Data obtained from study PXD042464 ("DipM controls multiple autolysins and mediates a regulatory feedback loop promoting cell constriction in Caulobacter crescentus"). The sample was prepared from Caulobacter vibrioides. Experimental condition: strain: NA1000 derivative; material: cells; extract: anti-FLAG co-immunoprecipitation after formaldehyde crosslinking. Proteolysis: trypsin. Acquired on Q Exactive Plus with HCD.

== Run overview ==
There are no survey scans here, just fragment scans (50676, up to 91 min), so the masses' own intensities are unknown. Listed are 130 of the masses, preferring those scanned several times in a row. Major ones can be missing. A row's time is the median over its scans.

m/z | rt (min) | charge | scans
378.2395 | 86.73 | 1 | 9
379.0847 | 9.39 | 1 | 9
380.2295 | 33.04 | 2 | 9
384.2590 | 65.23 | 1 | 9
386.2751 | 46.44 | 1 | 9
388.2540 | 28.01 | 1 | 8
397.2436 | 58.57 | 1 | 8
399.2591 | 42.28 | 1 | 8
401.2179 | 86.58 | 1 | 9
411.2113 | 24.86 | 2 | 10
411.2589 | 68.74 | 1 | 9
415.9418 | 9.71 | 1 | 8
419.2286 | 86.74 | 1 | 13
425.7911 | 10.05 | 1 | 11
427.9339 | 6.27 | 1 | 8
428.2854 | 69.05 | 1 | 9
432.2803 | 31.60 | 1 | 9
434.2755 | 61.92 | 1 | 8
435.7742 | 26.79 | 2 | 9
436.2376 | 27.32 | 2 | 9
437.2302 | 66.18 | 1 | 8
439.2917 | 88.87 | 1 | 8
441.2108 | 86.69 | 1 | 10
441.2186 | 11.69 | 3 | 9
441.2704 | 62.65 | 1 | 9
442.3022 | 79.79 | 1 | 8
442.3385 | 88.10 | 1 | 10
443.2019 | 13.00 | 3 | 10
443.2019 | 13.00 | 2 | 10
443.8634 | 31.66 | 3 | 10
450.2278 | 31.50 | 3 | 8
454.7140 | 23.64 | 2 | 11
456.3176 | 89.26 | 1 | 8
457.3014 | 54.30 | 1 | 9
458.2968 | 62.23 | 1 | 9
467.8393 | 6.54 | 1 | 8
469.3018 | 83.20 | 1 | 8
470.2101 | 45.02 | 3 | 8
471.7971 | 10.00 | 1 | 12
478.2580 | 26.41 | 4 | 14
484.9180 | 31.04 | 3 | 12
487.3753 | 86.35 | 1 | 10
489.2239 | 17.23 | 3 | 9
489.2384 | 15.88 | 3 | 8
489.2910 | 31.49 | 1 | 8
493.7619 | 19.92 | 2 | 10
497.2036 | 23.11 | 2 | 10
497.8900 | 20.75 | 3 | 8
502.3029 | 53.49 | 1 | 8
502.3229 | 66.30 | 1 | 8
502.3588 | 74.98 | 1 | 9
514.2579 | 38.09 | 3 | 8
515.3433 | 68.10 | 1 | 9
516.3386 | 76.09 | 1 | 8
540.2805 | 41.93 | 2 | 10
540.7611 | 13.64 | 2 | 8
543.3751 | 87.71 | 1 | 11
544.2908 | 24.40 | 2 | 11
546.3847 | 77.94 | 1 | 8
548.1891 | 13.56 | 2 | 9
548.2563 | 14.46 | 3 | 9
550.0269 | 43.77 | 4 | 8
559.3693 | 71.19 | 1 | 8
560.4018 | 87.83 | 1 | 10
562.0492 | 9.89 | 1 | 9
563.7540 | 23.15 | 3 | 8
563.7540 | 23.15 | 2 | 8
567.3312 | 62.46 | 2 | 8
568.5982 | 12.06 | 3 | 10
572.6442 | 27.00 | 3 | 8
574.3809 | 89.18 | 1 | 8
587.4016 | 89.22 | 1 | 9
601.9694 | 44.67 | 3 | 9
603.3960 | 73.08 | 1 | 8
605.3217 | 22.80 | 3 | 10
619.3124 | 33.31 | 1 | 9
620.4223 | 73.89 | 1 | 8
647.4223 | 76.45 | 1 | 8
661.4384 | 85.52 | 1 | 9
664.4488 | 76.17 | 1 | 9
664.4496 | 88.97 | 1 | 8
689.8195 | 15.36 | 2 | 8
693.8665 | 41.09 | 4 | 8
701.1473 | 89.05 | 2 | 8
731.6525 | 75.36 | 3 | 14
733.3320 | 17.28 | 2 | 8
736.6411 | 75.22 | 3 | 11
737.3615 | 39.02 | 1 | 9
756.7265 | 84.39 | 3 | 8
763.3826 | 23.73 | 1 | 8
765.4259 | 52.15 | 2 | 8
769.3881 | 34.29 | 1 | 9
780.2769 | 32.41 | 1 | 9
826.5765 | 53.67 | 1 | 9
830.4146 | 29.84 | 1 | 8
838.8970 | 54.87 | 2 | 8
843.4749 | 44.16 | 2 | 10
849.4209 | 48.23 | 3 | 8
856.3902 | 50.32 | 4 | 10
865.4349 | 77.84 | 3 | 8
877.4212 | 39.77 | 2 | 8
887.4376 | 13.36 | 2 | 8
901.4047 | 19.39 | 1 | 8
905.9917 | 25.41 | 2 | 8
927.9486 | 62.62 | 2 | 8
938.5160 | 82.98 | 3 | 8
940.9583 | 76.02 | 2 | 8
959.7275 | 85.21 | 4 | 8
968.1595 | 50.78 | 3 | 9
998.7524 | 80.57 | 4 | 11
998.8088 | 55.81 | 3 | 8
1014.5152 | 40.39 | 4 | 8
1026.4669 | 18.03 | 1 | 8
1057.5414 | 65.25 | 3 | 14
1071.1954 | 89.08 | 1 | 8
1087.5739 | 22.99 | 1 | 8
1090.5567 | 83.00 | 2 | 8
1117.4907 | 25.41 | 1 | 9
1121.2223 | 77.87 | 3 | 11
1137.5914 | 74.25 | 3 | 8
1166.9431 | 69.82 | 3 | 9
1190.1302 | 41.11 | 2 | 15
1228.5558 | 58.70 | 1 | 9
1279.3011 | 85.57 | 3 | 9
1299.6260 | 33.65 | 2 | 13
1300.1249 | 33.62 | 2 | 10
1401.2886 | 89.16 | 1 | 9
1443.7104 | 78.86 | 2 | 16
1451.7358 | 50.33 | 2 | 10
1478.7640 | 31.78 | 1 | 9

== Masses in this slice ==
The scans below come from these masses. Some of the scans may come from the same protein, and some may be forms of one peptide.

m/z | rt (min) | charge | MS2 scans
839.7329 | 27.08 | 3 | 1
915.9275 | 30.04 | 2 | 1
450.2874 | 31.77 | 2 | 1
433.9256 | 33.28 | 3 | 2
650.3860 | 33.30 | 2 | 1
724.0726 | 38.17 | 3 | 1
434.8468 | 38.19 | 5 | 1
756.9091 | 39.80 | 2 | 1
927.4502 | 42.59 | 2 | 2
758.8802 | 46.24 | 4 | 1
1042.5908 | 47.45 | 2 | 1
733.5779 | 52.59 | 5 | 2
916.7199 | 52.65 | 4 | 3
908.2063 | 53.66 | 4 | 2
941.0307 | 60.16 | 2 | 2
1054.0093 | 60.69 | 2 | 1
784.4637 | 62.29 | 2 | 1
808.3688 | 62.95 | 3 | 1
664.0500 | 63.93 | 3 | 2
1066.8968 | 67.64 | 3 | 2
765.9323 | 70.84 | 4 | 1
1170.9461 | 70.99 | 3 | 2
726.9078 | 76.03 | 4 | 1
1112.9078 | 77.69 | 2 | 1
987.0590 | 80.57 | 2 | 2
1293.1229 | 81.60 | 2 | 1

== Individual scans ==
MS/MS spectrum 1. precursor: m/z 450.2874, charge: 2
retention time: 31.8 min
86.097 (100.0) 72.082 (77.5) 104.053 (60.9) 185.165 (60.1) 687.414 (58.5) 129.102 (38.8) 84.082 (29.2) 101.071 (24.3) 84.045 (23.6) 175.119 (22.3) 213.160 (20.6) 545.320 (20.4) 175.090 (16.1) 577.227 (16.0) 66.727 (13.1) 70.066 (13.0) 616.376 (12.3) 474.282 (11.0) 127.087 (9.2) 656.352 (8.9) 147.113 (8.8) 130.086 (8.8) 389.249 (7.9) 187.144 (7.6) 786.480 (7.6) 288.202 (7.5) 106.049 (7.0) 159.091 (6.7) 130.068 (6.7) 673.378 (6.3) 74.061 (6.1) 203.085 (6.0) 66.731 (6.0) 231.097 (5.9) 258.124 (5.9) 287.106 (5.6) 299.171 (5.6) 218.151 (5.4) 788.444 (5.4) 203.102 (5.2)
Assignments:
175.119 → y_1 +R
389.249 → y_3 +IT
616.376 → y_5 +NL
687.414 → y_6 +A
786.480 → y_7 +V
213.160 → b_2 +LV
185.165 → a_2
299.171 → int(ANL)
72.082 → imm. V
74.061 → imm. T
86.097 → imm. L/I
Interpretation: LVANLITR
Confidence: very strong
Could also be: none in contention
From: Ribose-phosphate pyrophosphokinase (prs, B8GZV1)

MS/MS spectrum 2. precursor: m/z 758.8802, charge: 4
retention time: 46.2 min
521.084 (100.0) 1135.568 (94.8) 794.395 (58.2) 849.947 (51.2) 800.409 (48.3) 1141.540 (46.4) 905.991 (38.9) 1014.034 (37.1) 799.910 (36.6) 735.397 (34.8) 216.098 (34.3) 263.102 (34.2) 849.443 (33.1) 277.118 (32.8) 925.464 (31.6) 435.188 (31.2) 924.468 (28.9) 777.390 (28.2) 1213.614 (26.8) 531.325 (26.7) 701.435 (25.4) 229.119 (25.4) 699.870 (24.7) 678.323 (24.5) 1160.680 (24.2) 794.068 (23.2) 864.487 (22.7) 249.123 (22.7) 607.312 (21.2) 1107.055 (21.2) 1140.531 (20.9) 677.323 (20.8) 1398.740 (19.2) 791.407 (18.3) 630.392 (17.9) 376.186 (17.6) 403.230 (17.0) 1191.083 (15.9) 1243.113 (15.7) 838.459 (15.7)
Assignments:
403.230 → y_3 +VER
531.325 → y_4 +K
630.392 → y_5 +V
701.435 → y_6 +A
864.487 → y_7 +Y
1213.614 → y_10 +GEY
607.312 → y_10++
1398.740 → y_12 +GK
699.870 → y_12++
735.397 → y_13++ +A
799.910 → y_14++ +E
849.443 → y_15++ +V
905.991 → y_16++ +L
1014.034 → y_18++ +SE
1107.055 → y_20++ +GE
1135.568 → y_21++ +G
1243.113 → y_23++ +SQ
435.188 → b_4
791.407 → y_14-NH3++
1191.083 → y_22-NH3++
216.098 → int(SQ)
229.119 → int(DL)
263.102 → int(FD)
376.186 → int(FDL)
800.409 → y_14++ isotope
849.947 → y_15++ isotope
Interpretation: TAFDLSQGGESELVEAGKGEYYAVKVER
Confidence: very strong
Could also be: none in contention
From: Parvulin-like PPIase (CCNA_01971, A0A0H3C975)

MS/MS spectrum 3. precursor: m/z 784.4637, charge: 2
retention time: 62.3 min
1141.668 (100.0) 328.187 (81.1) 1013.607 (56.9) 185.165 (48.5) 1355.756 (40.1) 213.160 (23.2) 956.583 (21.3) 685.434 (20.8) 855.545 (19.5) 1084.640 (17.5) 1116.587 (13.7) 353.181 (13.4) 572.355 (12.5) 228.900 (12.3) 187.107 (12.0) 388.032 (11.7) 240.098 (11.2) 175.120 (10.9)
Assignments:
175.120 → y_1 +R
572.355 → y_6
685.434 → y_7 +L
855.545 → y_9 +GL
956.583 → y_10 +T
1013.607 → y_11 +G
1084.640 → y_12 +A
1141.668 → y_13 +G
1355.756 → y_15 +DV
213.160 → b_2 +VL
328.187 → b_3 +D
185.165 → a_2
Interpretation: VLDVGAGTGLLAIAAAR
Confidence: very strong
Could also be: none in contention
From: Ribosomal protein L11 methyltransferase (prmA, Q9A838)

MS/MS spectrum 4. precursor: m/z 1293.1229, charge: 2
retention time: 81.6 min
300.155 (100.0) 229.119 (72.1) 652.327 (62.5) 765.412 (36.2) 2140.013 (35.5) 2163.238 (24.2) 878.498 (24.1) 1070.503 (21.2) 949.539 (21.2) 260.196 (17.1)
Assignments:
260.196 → y_2 +LK
652.327 → y_6
765.412 → y_7 +L
878.498 → y_8 +L
949.539 → y_9 +A
229.119 → b_2 +ID
300.155 → b_3 +A
Interpretation: IDAFPTTDEEDASLMALLGGYDLK
Confidence: strong
Could also be: none in contention
From: Ribosomal protein L11 methyltransferase (prmA, Q9A838)

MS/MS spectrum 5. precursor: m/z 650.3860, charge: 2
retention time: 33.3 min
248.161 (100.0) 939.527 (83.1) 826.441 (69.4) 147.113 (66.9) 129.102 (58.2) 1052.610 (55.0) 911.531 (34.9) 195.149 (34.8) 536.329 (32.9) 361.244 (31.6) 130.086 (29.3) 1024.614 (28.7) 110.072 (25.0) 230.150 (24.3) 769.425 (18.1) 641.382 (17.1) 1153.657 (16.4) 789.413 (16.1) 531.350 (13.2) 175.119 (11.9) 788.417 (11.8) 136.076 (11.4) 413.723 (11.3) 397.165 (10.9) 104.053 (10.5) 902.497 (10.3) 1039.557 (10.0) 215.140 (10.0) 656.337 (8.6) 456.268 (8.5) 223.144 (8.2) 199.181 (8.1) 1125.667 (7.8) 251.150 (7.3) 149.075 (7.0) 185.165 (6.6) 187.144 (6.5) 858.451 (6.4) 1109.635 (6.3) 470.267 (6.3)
Assignments:
147.113 → y_1 +K
248.161 → y_2 +T
361.244 → y_3 +L
531.350 → y_5 +GI
536.329 → y_10++
656.337 → b_6
769.425 → b_7 +I
826.441 → b_8 +G
413.723 → b_8++
939.527 → b_9 +I
470.267 → b_9++
1052.610 → b_10 +L
1153.657 → b_11 +T
129.102 → y_1-H2O
130.086 → y_1-NH3
230.150 → y_2-H2O
911.531 → a_9
1024.614 → a_10
1125.667 → a_11
641.382 → prec-H2O++
187.144 → int(LT-CO)
215.140 → int(LT)
Interpretation: IDREAAIGILTK
Confidence: very strong
Could also be: none in contention
From: CarD-family transcriptional regulator (CCNA_00690, A0A0H3C7K7)

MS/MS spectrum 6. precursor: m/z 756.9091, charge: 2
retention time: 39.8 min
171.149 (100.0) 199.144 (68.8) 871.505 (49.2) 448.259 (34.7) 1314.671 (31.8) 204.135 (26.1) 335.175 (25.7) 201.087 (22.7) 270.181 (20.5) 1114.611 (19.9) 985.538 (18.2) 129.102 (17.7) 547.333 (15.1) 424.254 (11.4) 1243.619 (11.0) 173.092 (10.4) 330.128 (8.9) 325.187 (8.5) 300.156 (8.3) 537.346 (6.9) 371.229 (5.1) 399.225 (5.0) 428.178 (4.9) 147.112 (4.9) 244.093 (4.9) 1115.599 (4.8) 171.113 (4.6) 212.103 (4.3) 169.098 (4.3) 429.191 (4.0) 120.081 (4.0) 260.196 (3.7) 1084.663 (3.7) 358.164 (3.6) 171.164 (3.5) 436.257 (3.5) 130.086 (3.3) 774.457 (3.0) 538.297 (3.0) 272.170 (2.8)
Assignments:
147.112 → y_1 +K
204.135 → y_2 +G
335.175 → y_3 +M
448.259 → y_4 +L
547.333 → y_5 +V
774.457 → y_7 +NL
871.505 → y_8 +P
436.257 → y_8++
1314.671 → y_12
199.144 → b_2 +VV
270.181 → b_3 +A
399.225 → b_4 +E
129.102 → y_1-H2O
130.086 → y_1-NH3
171.149 → a_2
371.229 → a_4
171.113 → int(VA)
173.092 → int(AE-CO)
201.087 → int(AE)
212.103 → int(NP)
244.093 → int(EN)
300.156 → int(VAE)
325.187 → int(PNL)
330.128 → int(AEE)
424.254 → int(PNLV)
Interpretation: VVAEENPNLVLMGK
Confidence: very strong
Could also be: none in contention
From: Electron transfer flavoprotein subunit beta (CCNA_00764, A0A0H3C4K0)

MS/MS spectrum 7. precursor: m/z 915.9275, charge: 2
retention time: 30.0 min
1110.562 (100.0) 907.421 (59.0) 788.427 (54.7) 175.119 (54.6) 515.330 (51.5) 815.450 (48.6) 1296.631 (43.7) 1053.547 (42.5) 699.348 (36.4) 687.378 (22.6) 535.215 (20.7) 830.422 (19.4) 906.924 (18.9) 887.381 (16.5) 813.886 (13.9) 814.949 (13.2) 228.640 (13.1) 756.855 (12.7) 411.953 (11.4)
Assignments:
175.119 → y_1 +R
515.330 → y_4 +QVI
687.378 → y_6 +GD
788.427 → y_7 +T
1053.547 → y_9 +HQ
1110.562 → y_10 +G
1296.631 → y_11 +W
699.348 → y_12++ +T
756.855 → y_13++ +D
813.886 → y_14++ +N
535.215 → b_5
906.924 → prec-H2O++
907.421 → prec-NH3++
Interpretation: GFNDTWGHQTGDQVIR
Confidence: very strong
Could also be: none in contention
From: diguanylate cyclase (dgcB, A0A0H3CAN8)

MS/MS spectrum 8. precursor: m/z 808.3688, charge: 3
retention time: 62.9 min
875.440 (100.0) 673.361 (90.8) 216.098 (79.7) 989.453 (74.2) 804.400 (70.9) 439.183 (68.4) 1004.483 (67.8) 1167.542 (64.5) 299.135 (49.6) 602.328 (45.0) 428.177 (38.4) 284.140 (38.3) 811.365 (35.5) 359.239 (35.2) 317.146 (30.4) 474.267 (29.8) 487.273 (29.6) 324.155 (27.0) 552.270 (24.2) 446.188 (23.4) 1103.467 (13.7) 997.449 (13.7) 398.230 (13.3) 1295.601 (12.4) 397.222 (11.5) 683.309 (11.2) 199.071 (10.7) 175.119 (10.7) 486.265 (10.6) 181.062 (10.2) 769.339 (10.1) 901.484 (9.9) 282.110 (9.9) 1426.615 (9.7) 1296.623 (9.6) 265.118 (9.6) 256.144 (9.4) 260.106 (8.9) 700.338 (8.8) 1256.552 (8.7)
Assignments:
175.119 → y_1 +R
359.239 → y_3 +AL
474.267 → y_4 +D
602.328 → y_5 +Q
673.361 → y_6 +A
804.400 → y_7 +M
875.440 → y_8 +A
1004.483 → y_9 +E
1167.542 → y_10 +Y
1295.601 → y_11 +Q
989.453 → y_17++
216.098 → b_2 +SQ
317.146 → b_3 +T
446.188 → b_4 +E
769.339 → b_7 +PPE
997.449 → b_9 +DL
1256.552 → b_11 +MQ
199.071 → b_2-NH3
299.135 → b_3-H2O
428.177 → b_4-H2O
260.106 → int(MQ)
324.155 → int(EPP)
439.183 → int(PPED)
552.270 → int(PPEDL)
683.309 → int(PPEDLM)
Interpretation: SQTEPPEDLMQYEAMAQDALR
Confidence: very strong
Could also be: none in contention
From: Adapter for ClpXP proteolysis of tmRNA-tagged proteins SspB (sspB, A0A0H3C8F2)

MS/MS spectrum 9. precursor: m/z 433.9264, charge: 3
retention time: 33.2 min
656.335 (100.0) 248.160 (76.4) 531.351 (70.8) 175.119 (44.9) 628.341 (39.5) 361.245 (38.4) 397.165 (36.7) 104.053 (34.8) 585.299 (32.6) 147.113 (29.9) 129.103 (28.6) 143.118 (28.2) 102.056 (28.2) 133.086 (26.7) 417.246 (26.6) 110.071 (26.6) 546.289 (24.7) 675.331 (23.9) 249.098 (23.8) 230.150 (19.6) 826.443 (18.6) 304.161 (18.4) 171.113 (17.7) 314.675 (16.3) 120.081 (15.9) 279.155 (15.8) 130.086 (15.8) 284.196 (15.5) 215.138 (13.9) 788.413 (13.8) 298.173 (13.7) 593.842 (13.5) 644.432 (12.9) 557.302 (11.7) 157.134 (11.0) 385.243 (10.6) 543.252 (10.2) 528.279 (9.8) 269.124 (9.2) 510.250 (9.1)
The same neutral mass as scan 5, in a different charge state and at about the same time. Recurring here: scan 5's b_6, b_8, y_1, y_2, y_3 and y_5.
Assignments:
147.113 → y_1 +K
248.160 → y_2 +T
361.245 → y_3 +L
531.351 → y_5 +GI
644.432 → y_6 +I
593.842 → y_11++
585.299 → b_5
656.335 → b_6 +A
826.443 → b_8 +IG
129.103 → y_1-H2O
130.086 → y_1-NH3
230.150 → y_2-H2O
385.243 → y_8-NH3++
557.302 → a_5
628.341 → a_6
143.118 → int(IG-CO)
171.113 → int(IG)
215.138 → int(LT)
284.196 → int(IGI)
102.056 → imm. E
Interpretation: IDREAAIGILTK
Confidence: very strong
Could also be: none in contention
From: CarD-family transcriptional regulator (CCNA_00690, A0A0H3C7K7)

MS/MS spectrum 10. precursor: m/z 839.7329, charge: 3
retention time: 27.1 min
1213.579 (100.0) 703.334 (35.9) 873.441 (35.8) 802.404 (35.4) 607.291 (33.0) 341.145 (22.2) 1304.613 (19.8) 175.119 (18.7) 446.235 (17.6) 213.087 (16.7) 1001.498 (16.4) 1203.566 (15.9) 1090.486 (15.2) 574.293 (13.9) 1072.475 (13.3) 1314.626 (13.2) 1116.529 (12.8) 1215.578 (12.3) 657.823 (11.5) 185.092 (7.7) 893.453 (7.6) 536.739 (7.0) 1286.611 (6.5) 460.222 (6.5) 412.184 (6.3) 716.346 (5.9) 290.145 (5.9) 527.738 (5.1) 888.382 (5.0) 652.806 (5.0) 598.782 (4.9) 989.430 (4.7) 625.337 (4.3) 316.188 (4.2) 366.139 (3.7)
Assignments:
175.119 → y_1 +R
290.145 → y_2 +D
446.235 → y_4 +GV
574.293 → y_5 +Q
703.334 → y_6 +E
802.404 → y_7 +V
873.441 → y_8 +A
1001.498 → y_9 +Q
1116.529 → y_10 +D
1213.579 → y_11 +P
607.291 → y_11++
1314.626 → y_12 +T
657.823 → y_12++
460.222 → b_4
716.346 → b_6 +QQ
888.382 → b_8 +N(+0.98)G
989.430 → b_9 +T
1090.486 → b_10 +T
1203.566 → b_11 +L
1304.613 → b_12 +T
652.806 → b_12++
598.782 → y_11-NH3++
1072.475 → b_10-H2O
536.739 → b_10-H2O++
1286.611 → b_12-H2O
185.092 → int(PD-CO)
213.087 → int(PD)
316.188 → int(TTL)
341.145 → int(PDQ)
412.184 → int(PDQA)
Interpretation: KAMEQQN(+0.98)GTTLTPDQAVEQGVDR
Confidence: strong
Could also be: none in contention
From: Parvulin-like PPIase (CCNA_01971, A0A0H3C975)

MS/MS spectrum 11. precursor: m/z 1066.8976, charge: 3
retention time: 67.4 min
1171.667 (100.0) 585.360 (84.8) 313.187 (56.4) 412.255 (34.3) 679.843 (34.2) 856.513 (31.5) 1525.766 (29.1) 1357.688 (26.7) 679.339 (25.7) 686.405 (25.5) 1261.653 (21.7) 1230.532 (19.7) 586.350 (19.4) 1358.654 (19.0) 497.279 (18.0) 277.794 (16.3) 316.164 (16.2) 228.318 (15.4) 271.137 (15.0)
Assignments:
585.360 → y_5
686.405 → y_6 +T
856.513 → y_8 +GL
1171.667 → y_11 +PFA
313.187 → b_4
412.255 → b_5 +V
316.164 → int(PFA)
Interpretation: AGALVITTAPVTAQGTDQM(+15.99)GQPFAGLTPDIIK
Confidence: weak
Could also be: none in contention
From: Parvulin-like PPIase (CCNA_01971, A0A0H3C975), if the peptide is right

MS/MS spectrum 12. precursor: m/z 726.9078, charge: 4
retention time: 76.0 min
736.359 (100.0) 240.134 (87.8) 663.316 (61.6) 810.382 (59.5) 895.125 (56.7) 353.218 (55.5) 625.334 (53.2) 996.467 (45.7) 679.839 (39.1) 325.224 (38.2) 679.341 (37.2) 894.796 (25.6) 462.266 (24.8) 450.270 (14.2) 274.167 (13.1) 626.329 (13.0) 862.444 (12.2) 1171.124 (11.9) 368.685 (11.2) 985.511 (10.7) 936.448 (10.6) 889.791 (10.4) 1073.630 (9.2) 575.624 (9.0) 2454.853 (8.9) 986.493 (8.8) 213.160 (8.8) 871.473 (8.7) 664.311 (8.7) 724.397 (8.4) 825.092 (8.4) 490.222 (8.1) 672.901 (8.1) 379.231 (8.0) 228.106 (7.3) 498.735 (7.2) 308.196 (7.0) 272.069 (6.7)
Assignments:
663.316 → y_6
810.382 → y_7 +F
996.467 → y_8 +W
498.735 → y_8++
213.160 → b_2 +IV
490.222 → y_8-NH3++
240.134 → int(PAA)
308.196 → int(LPP)
325.224 → int(VKP)
353.218 → int(PAAL)
450.270 → int(PAALP)
Interpretation: IVPAALPPLAEVKPQLTAVWFGQEMAK
Confidence: weak
Could also be: none in contention
From: Parvulin-like PPIase (CCNA_01971, A0A0H3C975), if the peptide is right
Another precursor seems to contribute: GYPLLDHHFTPRPGAAETAFVYSISR, 4+, precursor 726.37. Ions: y_4 462.266, y_5 625.334, y_6 724.397, y_7 871.473

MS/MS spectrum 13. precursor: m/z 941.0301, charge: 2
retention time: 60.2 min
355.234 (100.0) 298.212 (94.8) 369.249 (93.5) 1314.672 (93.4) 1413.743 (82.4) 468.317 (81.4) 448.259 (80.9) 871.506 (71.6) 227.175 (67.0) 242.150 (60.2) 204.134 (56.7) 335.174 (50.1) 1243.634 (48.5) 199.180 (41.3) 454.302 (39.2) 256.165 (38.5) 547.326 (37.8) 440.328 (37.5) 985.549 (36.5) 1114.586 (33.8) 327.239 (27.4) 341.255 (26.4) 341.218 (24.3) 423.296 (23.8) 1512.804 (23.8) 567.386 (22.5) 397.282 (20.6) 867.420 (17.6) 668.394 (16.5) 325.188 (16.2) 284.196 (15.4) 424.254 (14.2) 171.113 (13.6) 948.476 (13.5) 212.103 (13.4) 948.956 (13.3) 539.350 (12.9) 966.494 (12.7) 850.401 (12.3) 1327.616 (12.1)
Compared with scan 6, this peptide measures about 368.24 Da heavier. Recurring here: that scan's y_2, y_3, y_4, y_5, y_8 and y_12. Shifted by that mass: that scan's b_2 to 567.386 (b_6 here).
Assignments:
204.134 → y_2 +GK
335.174 → y_3 +M
448.259 → y_4 +L
547.326 → y_5 +V
871.506 → y_8 +PNL
985.549 → y_9 +N
1114.586 → y_10 +E
1243.634 → y_11 +E
1314.672 → y_12 +A
1413.743 → y_13 +V
1512.804 → y_14 +V
227.175 → b_2 +LL
298.212 → b_3 +A
369.249 → b_4 +A
468.317 → b_5 +V
567.386 → b_6 +V
199.180 → a_2
341.255 → a_4
171.113 → int(AV)
212.103 → int(NP)
242.150 → int(AAV)
256.165 → int(LAA)
325.188 → int(PNL)
341.218 → int(AAVV)
355.234 → int(LAAV)
424.254 → int(PNLV)
Interpretation: LLAAVVAEENPNLVLMGK
Confidence: very strong
Could also be: none in contention
From: Electron transfer flavoprotein subunit beta (CCNA_00764, A0A0H3C4K0)

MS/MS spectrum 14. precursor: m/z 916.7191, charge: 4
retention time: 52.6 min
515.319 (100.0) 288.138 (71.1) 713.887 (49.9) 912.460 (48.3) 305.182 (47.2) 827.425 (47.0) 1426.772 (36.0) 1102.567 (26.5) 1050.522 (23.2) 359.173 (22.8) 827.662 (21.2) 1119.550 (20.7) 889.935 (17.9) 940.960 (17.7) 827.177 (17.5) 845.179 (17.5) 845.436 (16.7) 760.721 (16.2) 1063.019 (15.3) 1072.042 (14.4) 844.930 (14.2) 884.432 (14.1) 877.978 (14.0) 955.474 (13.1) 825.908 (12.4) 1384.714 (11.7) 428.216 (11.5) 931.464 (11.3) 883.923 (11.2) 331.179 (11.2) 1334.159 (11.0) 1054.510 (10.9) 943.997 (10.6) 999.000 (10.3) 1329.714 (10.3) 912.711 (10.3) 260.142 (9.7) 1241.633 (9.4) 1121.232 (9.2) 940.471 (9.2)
Assignments:
305.182 → y_3 +TGK
515.319 → y_5 +PI
1329.714 → y_12
1426.772 → y_13 +P
713.887 → y_13++
877.978 → y_16++ +SQL
1072.042 → y_19++ +EQM
760.721 → y_20+++ +H
827.425 → y_22+++ +TV
1102.567 → y_30+++
844.930 → y_31++++ +A
288.138 → b_3 +MGV
359.173 → b_4 +A
1384.714 → b_14
825.908 → b_16++ +HE
889.935 → b_17++ +Q
1119.550 → b_21++
1050.522 → b_29+++
260.142 → a_3
331.179 → a_4
912.460 → prec-NH3++++
428.216 → int(PSDK)
845.179 → y_31++++ isotope
845.436 → y_31++++ 2nd isotope
912.711 → prec-NH3++++ isotope
Interpretation: MGVAPSDKLVADTVHEQMSQLPPTTRPFDPITGK
Confidence: strong
Could also be: none in contention
From: Parvulin-like PPIase (CCNA_01971, A0A0H3C975)

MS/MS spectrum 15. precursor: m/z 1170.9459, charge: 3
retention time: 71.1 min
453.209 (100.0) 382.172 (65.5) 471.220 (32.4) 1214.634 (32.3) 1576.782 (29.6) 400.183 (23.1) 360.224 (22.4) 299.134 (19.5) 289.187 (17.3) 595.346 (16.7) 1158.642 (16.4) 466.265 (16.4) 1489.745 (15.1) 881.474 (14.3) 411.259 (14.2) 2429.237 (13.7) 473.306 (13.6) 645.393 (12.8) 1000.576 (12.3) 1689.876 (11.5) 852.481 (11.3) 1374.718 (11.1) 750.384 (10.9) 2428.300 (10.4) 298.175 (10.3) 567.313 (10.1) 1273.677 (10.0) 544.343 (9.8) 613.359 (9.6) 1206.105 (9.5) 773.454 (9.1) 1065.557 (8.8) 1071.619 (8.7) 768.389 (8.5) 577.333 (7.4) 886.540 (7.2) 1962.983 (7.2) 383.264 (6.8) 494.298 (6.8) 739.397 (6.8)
Assignments: -
Interpretation: not identified

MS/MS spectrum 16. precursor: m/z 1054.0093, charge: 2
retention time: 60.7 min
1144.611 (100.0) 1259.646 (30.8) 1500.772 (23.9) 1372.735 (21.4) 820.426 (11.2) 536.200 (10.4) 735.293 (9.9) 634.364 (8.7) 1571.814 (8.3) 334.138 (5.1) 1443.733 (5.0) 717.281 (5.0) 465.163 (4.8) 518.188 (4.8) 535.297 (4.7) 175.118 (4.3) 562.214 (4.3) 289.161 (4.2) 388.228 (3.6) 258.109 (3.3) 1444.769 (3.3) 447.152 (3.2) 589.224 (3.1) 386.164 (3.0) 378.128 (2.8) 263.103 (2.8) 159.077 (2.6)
Assignments:
175.118 → y_1 +R
289.161 → y_2 +N
388.228 → y_3 +V
535.297 → y_4 +F
634.364 → y_5 +V
820.426 → y_7 +GE
1144.611 → y_10 +PNL
1259.646 → y_11 +D
1372.735 → y_12 +I
1443.733 → y_13 +A
1500.772 → y_14 +G
1571.814 → y_15 +A
465.163 → b_4
536.200 → b_5 +A
735.293 → b_8 +AGA
447.152 → b_4-H2O
518.188 → b_5-H2O
589.224 → b_6-H2O
717.281 → b_8-H2O
258.109 → int(DAA)
263.103 → int(DF)
334.138 → int(FDA)
378.128 → int(DFD)
Interpretation: SDFDAAGAIDPNLGEVFVNR
Confidence: very strong
Could also be: none in contention
From: PilF-related tetratricopeptide repeat protein (CCNA_02111, A0A0H3C9T5)

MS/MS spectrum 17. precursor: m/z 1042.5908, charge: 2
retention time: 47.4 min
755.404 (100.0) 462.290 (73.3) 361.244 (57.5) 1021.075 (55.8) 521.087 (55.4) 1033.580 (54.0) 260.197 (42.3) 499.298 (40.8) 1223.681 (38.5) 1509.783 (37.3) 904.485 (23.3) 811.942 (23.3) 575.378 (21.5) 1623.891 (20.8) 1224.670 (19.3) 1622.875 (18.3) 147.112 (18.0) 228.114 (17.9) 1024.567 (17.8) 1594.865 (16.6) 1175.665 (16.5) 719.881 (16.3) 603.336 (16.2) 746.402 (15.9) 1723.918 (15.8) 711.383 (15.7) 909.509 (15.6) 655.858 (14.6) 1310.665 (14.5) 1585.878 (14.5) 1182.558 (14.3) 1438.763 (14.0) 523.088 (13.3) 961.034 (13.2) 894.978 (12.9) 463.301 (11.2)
Assignments:
147.112 → y_1 +K
260.197 → y_2 +L
361.244 → y_3 +T
462.290 → y_4 +T
575.378 → y_5 +L
1175.665 → y_12
1585.878 → y_16
499.298 → b_5
909.509 → b_9
1223.681 → b_13
655.858 → b_14++ +S
1438.763 → b_15 +Q
719.881 → b_15++
1509.783 → b_16 +A
755.404 → b_16++
1622.875 → b_17 +L
811.942 → b_17++
1723.918 → b_18 +T
603.336 → b_13-H2O++
711.383 → b_15-NH3++
746.402 → b_16-H2O++
904.485 → b_19-NH3++
961.034 → b_20-NH3++
1033.580 → prec-H2O++
1623.891 → b_17 isotope
Interpretation: TAGLRPLAEGGTVSQALTTLK
Confidence: very strong
Could also be: none in contention
From: CarD-family transcriptional regulator (CCNA_00690, A0A0H3C7K7)

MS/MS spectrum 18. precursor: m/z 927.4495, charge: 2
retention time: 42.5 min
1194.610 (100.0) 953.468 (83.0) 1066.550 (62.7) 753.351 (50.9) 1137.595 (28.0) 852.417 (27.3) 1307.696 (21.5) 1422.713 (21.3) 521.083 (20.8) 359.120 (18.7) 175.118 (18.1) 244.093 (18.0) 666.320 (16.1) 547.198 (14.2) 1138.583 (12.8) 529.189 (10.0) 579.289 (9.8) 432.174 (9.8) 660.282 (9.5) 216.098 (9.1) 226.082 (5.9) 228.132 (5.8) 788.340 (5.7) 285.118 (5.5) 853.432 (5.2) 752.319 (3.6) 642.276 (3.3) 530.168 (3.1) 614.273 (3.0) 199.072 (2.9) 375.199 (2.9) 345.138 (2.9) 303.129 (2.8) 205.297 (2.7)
Assignments:
175.118 → y_1 +R
375.199 → y_3 +AE
579.289 → y_5 +GF
666.320 → y_6 +S
753.351 → y_7 +S
852.417 → y_8 +V
953.468 → y_9 +T
1066.550 → y_10 +I
1137.595 → y_11 +A
1194.610 → y_12 +G
1307.696 → y_13 +L
1422.713 → y_14 +D
303.129 → b_3 +STN
432.174 → b_4 +E
547.198 → b_5 +D
660.282 → b_6 +L
788.340 → b_8 +GA
285.118 → b_3-H2O
529.189 → b_5-H2O
530.168 → b_5-NH3
642.276 → b_6-H2O
216.098 → int(TN)
226.082 → int(NE-H2O)
244.093 → int(NE)
345.138 → int(TNE)
359.120 → int(NED)
Interpretation: STNEDLGAITVSSGFAER
Confidence: very strong
Could also be: none in contention
From: diguanylate cyclase (dgcB, A0A0H3CAN8)

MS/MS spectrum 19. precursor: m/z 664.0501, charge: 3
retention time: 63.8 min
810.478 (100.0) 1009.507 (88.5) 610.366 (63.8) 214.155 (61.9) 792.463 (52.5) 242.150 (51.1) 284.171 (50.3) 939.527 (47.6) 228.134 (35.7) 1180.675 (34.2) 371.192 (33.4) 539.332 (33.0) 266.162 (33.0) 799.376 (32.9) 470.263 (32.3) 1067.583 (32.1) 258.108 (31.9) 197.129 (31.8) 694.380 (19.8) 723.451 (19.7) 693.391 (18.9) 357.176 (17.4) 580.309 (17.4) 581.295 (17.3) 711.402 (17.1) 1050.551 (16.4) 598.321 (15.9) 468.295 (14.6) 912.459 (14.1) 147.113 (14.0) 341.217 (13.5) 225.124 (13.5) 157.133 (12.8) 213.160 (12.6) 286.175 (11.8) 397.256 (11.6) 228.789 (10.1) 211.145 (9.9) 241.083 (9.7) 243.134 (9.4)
Assignments:
147.113 → y_1 +K
284.171 → y_2 +H
397.256 → y_3 +L
468.295 → y_4 +A
539.332 → y_5 +A
610.366 → y_6 +A
723.451 → y_7 +L
939.527 → y_9 +ES
470.263 → y_9++
1067.583 → y_10 +Q
242.150 → b_2 +QI
341.217 → b_3 +V
598.321 → b_5 +QE
711.402 → b_6 +L
810.478 → b_7 +V
266.162 → y_2-H2O
1050.551 → y_10-NH3
225.124 → b_2-NH3
580.309 → b_5-H2O
581.295 → b_5-NH3
693.391 → b_6-H2O
694.380 → b_6-NH3
792.463 → b_7-H2O
214.155 → a_2
213.160 → int(IV)
228.134 → int(VQ)
243.134 → int(EL)
258.108 → int(QE)
357.176 → int(VQE)
371.192 → int(QEL)
Interpretation: QIVQELVLQESLAAALHK
Confidence: very strong
Could also be: none in contention
From: Parvulin-like PPIase (CCNA_01971, A0A0H3C975)
Another precursor seems to contribute: ALTLADGTQLPLTSWSYR, 3+, precursor 665.02. Ions: b_3 286.175, y_6 799.376, y_7 912.459, y_8 1009.507

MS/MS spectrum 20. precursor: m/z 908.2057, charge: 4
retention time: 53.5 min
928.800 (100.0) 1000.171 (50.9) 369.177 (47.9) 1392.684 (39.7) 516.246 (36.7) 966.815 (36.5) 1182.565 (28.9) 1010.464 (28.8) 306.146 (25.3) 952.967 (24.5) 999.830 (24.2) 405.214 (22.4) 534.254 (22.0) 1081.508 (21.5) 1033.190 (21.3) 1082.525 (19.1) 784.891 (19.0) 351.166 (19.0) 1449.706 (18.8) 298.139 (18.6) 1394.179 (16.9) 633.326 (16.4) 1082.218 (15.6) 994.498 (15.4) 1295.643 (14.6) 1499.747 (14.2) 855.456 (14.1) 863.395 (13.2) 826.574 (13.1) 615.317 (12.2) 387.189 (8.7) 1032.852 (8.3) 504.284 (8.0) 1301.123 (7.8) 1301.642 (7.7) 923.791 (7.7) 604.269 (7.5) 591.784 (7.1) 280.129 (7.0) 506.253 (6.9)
Assignments:
604.269 → y_5
863.395 → y_7 +MK
1010.464 → y_8 +F
1081.508 → y_9 +A
1182.565 → y_10 +T
591.784 → y_10++
1295.643 → y_11 +L
952.967 → y_17++
1392.684 → y_25++
928.800 → y_25+++
966.815 → y_26+++ +N
999.830 → y_27+++ +V
1032.852 → y_28+++ +V
387.189 → b_4
534.254 → b_5 +F
633.326 → b_6 +V
1449.706 → b_27++
298.139 → b_3-H2O
369.177 → b_4-H2O
516.246 → b_5-H2O
615.317 → b_6-H2O
1301.642 → b_25-H2O++
306.146 → int(SAF)
405.214 → int(VSAF)
1000.171 → y_27+++ isotope
1033.190 → y_28+++ isotope
Interpretation: EVSAFVVNPSTVQRPNPPTDAQLTAFMKENADR
Confidence: strong
Could also be: none in contention
From: Parvulin-like PPIase (CCNA_01971, A0A0H3C975)

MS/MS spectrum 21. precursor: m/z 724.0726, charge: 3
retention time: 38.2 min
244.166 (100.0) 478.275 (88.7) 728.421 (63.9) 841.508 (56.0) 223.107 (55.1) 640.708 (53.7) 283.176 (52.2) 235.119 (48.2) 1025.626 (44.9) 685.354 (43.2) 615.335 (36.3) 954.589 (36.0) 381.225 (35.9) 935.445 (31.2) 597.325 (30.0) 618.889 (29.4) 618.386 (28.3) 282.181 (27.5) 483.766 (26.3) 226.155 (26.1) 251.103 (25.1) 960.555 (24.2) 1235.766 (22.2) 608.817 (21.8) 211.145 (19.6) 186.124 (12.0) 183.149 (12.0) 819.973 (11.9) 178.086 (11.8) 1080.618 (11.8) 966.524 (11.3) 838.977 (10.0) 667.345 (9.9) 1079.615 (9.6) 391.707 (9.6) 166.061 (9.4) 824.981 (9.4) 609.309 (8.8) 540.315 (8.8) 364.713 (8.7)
Assignments:
244.166 → y_2 +PK
381.225 → y_3 +H
478.275 → y_4 +P
615.335 → y_5 +H
728.421 → y_6 +L
364.713 → y_6++
841.508 → y_7 +I
954.589 → y_8 +L
1025.626 → y_9 +A
1235.766 → y_11 +PI
618.386 → y_11++
960.555 → y_18++
640.708 → y_18+++
251.103 → b_2 +YS
935.445 → b_9
608.817 → b_12++ +PIA
226.155 → y_2-H2O
223.107 → a_2
183.149 → int(PI-CO)
186.124 → int(GK)
211.145 → int(PI)
235.119 → int(HP)
282.181 → int(API)
283.176 → int(PGK)
618.889 → y_11++ isotope
Interpretation: YSPGKTETAPIALILHPHPK
Confidence: very strong
Could also be: none in contention
From: Alpha/beta hydrolase family protein (CCNA_01943, A0A0H3C8L2)

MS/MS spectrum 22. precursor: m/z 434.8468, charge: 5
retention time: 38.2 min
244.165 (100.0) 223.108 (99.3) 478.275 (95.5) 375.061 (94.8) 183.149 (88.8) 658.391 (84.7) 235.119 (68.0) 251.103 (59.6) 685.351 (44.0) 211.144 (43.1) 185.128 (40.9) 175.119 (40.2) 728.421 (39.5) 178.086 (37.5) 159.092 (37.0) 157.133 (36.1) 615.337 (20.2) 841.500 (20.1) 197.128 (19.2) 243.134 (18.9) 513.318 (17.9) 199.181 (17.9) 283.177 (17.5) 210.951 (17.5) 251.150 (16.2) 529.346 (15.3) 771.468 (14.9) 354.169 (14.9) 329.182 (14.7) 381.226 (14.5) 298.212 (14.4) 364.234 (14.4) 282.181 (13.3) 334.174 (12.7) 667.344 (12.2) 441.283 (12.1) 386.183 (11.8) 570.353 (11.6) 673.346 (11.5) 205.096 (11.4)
The same neutral mass as scan 21, at another charge and at about the same time. Recurring here: that scan's b_2, y_2, y_3, y_4, y_5, y_6 and y_7.
Assignments:
244.165 → y_2 +PK
381.226 → y_3 +H
478.275 → y_4 +P
615.337 → y_5 +H
728.421 → y_6 +L
841.500 → y_7 +I
513.318 → y_9++ +AL
251.103 → b_2 +YS
223.108 → a_2
282.181 → int(API)
283.177 → int(PGK)
298.212 → int(IAL)
364.234 → int(ILH)
Interpretation: YSPGKTETAPIALILHPHPK
Confidence: strong
Could also be: none in contention
From: Alpha/beta hydrolase family protein (CCNA_01943, A0A0H3C8L2)

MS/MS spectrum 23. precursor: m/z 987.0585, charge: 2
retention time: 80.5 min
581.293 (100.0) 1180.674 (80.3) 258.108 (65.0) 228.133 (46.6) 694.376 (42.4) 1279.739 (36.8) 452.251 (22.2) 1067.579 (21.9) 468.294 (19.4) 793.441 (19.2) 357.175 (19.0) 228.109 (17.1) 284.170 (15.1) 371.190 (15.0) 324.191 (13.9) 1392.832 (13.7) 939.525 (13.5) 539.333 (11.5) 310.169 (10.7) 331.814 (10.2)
Against scan 19, this peptide measures about 17.03 Da lighter. The peaks in common include scan 19's y_2, y_4, y_5, y_9 and y_10. Moved by the same mass: scan 19's b_3 to 324.191, b_5 to 581.293, b_6 to 694.376, b_7 to 793.441.
Assignments:
284.170 → y_2 +HK
468.294 → y_4 +AL
539.333 → y_5 +A
939.525 → y_9
1067.579 → y_10 +Q
1180.674 → y_11 +L
1279.739 → y_12 +V
1392.832 → y_13 +L
324.191 → b_3 +(-17.03)-QIV
452.251 → b_4 +Q
581.293 → b_5 +E
694.376 → b_6 +L
793.441 → b_7 +V
228.133 → int(VQ)
258.108 → int(QE)
357.175 → int(VQE)
371.190 → int(QEL)
Interpretation: (-17.03)-QIVQELVLQESLAAALHK
Confidence: very strong
Could also be: none in contention
From: Parvulin-like PPIase (CCNA_01971, A0A0H3C975)

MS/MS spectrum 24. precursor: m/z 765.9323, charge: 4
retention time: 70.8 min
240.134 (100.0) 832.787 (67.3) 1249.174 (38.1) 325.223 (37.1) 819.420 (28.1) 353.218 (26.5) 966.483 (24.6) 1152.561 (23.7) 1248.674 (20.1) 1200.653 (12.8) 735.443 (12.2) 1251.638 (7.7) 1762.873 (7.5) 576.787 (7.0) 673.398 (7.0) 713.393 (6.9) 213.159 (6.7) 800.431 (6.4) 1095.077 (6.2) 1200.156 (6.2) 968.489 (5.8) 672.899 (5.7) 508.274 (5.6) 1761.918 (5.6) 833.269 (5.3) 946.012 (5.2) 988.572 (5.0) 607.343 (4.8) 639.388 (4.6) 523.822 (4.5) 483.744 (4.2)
Assignments:
819.420 → y_7
966.483 → y_8 +F
483.744 → y_8++
1152.561 → y_9 +W
576.787 → y_9++
1251.638 → y_10 +V
1761.918 → y_15
1095.077 → y_19++
1200.156 → y_21++ +PL
800.431 → y_21+++
1248.674 → y_22++ +P
832.787 → y_22+++
213.159 → b_2 +IV
240.134 → int(PAA)
325.223 → int(VKP)
353.218 → int(PAAL)
508.274 → int(PPLAE)
607.343 → int(PPLAEV)
1200.653 → y_21++ isotope
1249.174 → y_22++ isotope
Interpretation: IVPAALPPLAEVKPQLTAVWFGQEMAKR
Confidence: strong
Could also be: none in contention
From: Parvulin-like PPIase (CCNA_01971, A0A0H3C975)

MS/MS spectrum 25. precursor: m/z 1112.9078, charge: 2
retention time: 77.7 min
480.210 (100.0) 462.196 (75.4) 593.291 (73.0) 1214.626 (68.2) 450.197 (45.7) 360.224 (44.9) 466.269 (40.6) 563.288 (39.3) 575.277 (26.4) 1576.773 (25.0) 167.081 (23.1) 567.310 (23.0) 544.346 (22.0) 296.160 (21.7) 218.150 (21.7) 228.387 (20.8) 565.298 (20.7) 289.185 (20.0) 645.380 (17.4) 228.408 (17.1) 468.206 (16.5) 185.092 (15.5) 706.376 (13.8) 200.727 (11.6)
Assignments: -
Interpretation: unknown

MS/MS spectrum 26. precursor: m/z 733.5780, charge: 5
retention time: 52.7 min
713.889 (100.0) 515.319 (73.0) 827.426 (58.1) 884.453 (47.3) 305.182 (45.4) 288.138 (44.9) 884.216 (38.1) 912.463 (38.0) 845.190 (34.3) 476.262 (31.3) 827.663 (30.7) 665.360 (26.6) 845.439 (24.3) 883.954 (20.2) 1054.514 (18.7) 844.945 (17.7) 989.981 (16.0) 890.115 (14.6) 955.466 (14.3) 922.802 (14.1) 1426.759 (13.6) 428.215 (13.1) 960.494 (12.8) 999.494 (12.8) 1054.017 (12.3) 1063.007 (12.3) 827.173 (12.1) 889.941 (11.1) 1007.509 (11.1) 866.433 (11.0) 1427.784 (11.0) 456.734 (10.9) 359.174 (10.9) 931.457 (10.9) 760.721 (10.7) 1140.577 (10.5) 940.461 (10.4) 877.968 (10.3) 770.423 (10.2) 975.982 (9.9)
Same neutral mass as scan 14, in a different charge state and at about the same time. Shared peaks include scan 14's b_17++, y_3, y_5, y_13, y_13++, y_16++, y_20+++ and y_22+++.
Assignments:
305.182 → y_3 +TGK
515.319 → y_5 +PI
665.360 → y_12++
1426.759 → y_13 +P
713.889 → y_13++
476.262 → y_13+++
877.968 → y_16++ +SQL
1140.577 → y_20++
760.721 → y_20+++
827.426 → y_22+++ +TV
288.138 → b_3 +MGV
359.174 → b_4 +A
889.941 → b_17++
955.466 → b_18++ +M
1063.007 → b_20++ +SQ
989.981 → b_19-H2O++
428.215 → int(PSDK)
Interpretation: MGVAPSDKLVADTVHEQMSQLPPTTRPFDPITGK
Confidence: strong
Could also be: none in contention
From: Parvulin-like PPIase (CCNA_01971, A0A0H3C975)

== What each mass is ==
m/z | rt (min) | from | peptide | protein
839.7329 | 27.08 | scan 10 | KAMEQQN(+0.98)GTTLTPDQAVEQGVDR | Parvulin-like PPIase (A0A0H3C975)
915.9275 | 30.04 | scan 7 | GFNDTWGHQTGDQVIR | dgcB
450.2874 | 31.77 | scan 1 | LVANLITR | prs
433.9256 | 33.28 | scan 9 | IDREAAIGILTK | CarD-family transcriptional regulator (A0A0H3C7K7)
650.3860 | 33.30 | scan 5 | IDREAAIGILTK | CarD-family transcriptional regulator (A0A0H3C7K7)
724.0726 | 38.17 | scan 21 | YSPGKTETAPIALILHPHPK | Alpha/beta hydrolase family protein (A0A0H3C8L2)
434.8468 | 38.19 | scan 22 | YSPGKTETAPIALILHPHPK | Alpha/beta hydrolase family protein (A0A0H3C8L2)
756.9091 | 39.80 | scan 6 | VVAEENPNLVLMGK | Electron transfer flavoprotein subunit beta (A0A0H3C4K0)
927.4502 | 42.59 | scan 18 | STNEDLGAITVSSGFAER | dgcB
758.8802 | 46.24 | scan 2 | TAFDLSQGGESELVEAGKGEYYAVKVER | Parvulin-like PPIase (A0A0H3C975)
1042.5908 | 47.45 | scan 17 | TAGLRPLAEGGTVSQALTTLK | CarD-family transcriptional regulator (A0A0H3C7K7)
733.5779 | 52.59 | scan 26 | MGVAPSDKLVADTVHEQMSQLPPTTRPFDPITGK | Parvulin-like PPIase (A0A0H3C975)
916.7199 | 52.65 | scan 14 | MGVAPSDKLVADTVHEQMSQLPPTTRPFDPITGK | Parvulin-like PPIase (A0A0H3C975)
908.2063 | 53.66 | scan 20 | EVSAFVVNPSTVQRPNPPTDAQLTAFMKENADR | Parvulin-like PPIase (A0A0H3C975)
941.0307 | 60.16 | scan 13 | LLAAVVAEENPNLVLMGK | Electron transfer flavoprotein subunit beta (A0A0H3C4K0)
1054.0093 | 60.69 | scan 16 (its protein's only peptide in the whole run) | SDFDAAGAIDPNLGEVFVNR | PilF-related tetratricopeptide repeat protein (A0A0H3C9T5) (rests on one peptide)
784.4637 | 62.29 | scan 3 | VLDVGAGTGLLAIAAAR | prmA
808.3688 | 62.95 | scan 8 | SQTEPPEDLMQYEAMAQDALR | sspB
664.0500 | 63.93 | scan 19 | QIVQELVLQESLAAALHK | Parvulin-like PPIase (A0A0H3C975)
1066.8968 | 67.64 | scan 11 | AGALVITTAPVTAQGTDQM(+15.99)GQPFAGLTPDIIK (uncertain) | Parvulin-like PPIase (A0A0H3C975), if the peptide is right
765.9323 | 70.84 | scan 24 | IVPAALPPLAEVKPQLTAVWFGQEMAKR | Parvulin-like PPIase (A0A0H3C975)
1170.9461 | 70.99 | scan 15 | not assigned | -
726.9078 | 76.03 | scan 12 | IVPAALPPLAEVKPQLTAVWFGQEMAK (uncertain) | Parvulin-like PPIase (A0A0H3C975), if the peptide is right
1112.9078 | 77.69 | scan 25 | not assigned | -
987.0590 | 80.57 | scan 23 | (-17.03)-QIVQELVLQESLAAALHK | Parvulin-like PPIase (A0A0H3C975)
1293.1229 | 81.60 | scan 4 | IDAFPTTDEEDASLMALLGGYDLK | prmA

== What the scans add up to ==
- Scans 2, 10, 14, 19, 20, 23, 24 and 26: 6 peptides of Parvulin-like PPIase (CCNA_01971, A0A0H3C975). These scans cover residues 64-138, 198-230 and 444-499 of its 654 residues. Scans 11 and 12 may belong here too.
- Scans 3 and 4: 2 peptides of Ribosomal protein L11 methyltransferase (prmA, Q9A838). These scans cover residues 50-73 and 153-169 of its 288 residues.
- Scans 5, 9 and 17: 2 peptides of CarD-family transcriptional regulator (CCNA_00690, A0A0H3C7K7). These scans cover residues 60-80 and 150-161 of its 167 residues.
- Scans 6 and 13: 2 peptides of Electron transfer flavoprotein subunit beta (CCNA_00764, A0A0H3C4K0). These scans cover residues 100-117 of its 248 residues.
- Scans 7 and 18: 2 peptides of diguanylate cyclase (dgcB, A0A0H3CAN8). These scans cover residues 224-239 and 295-312 of its 353 residues.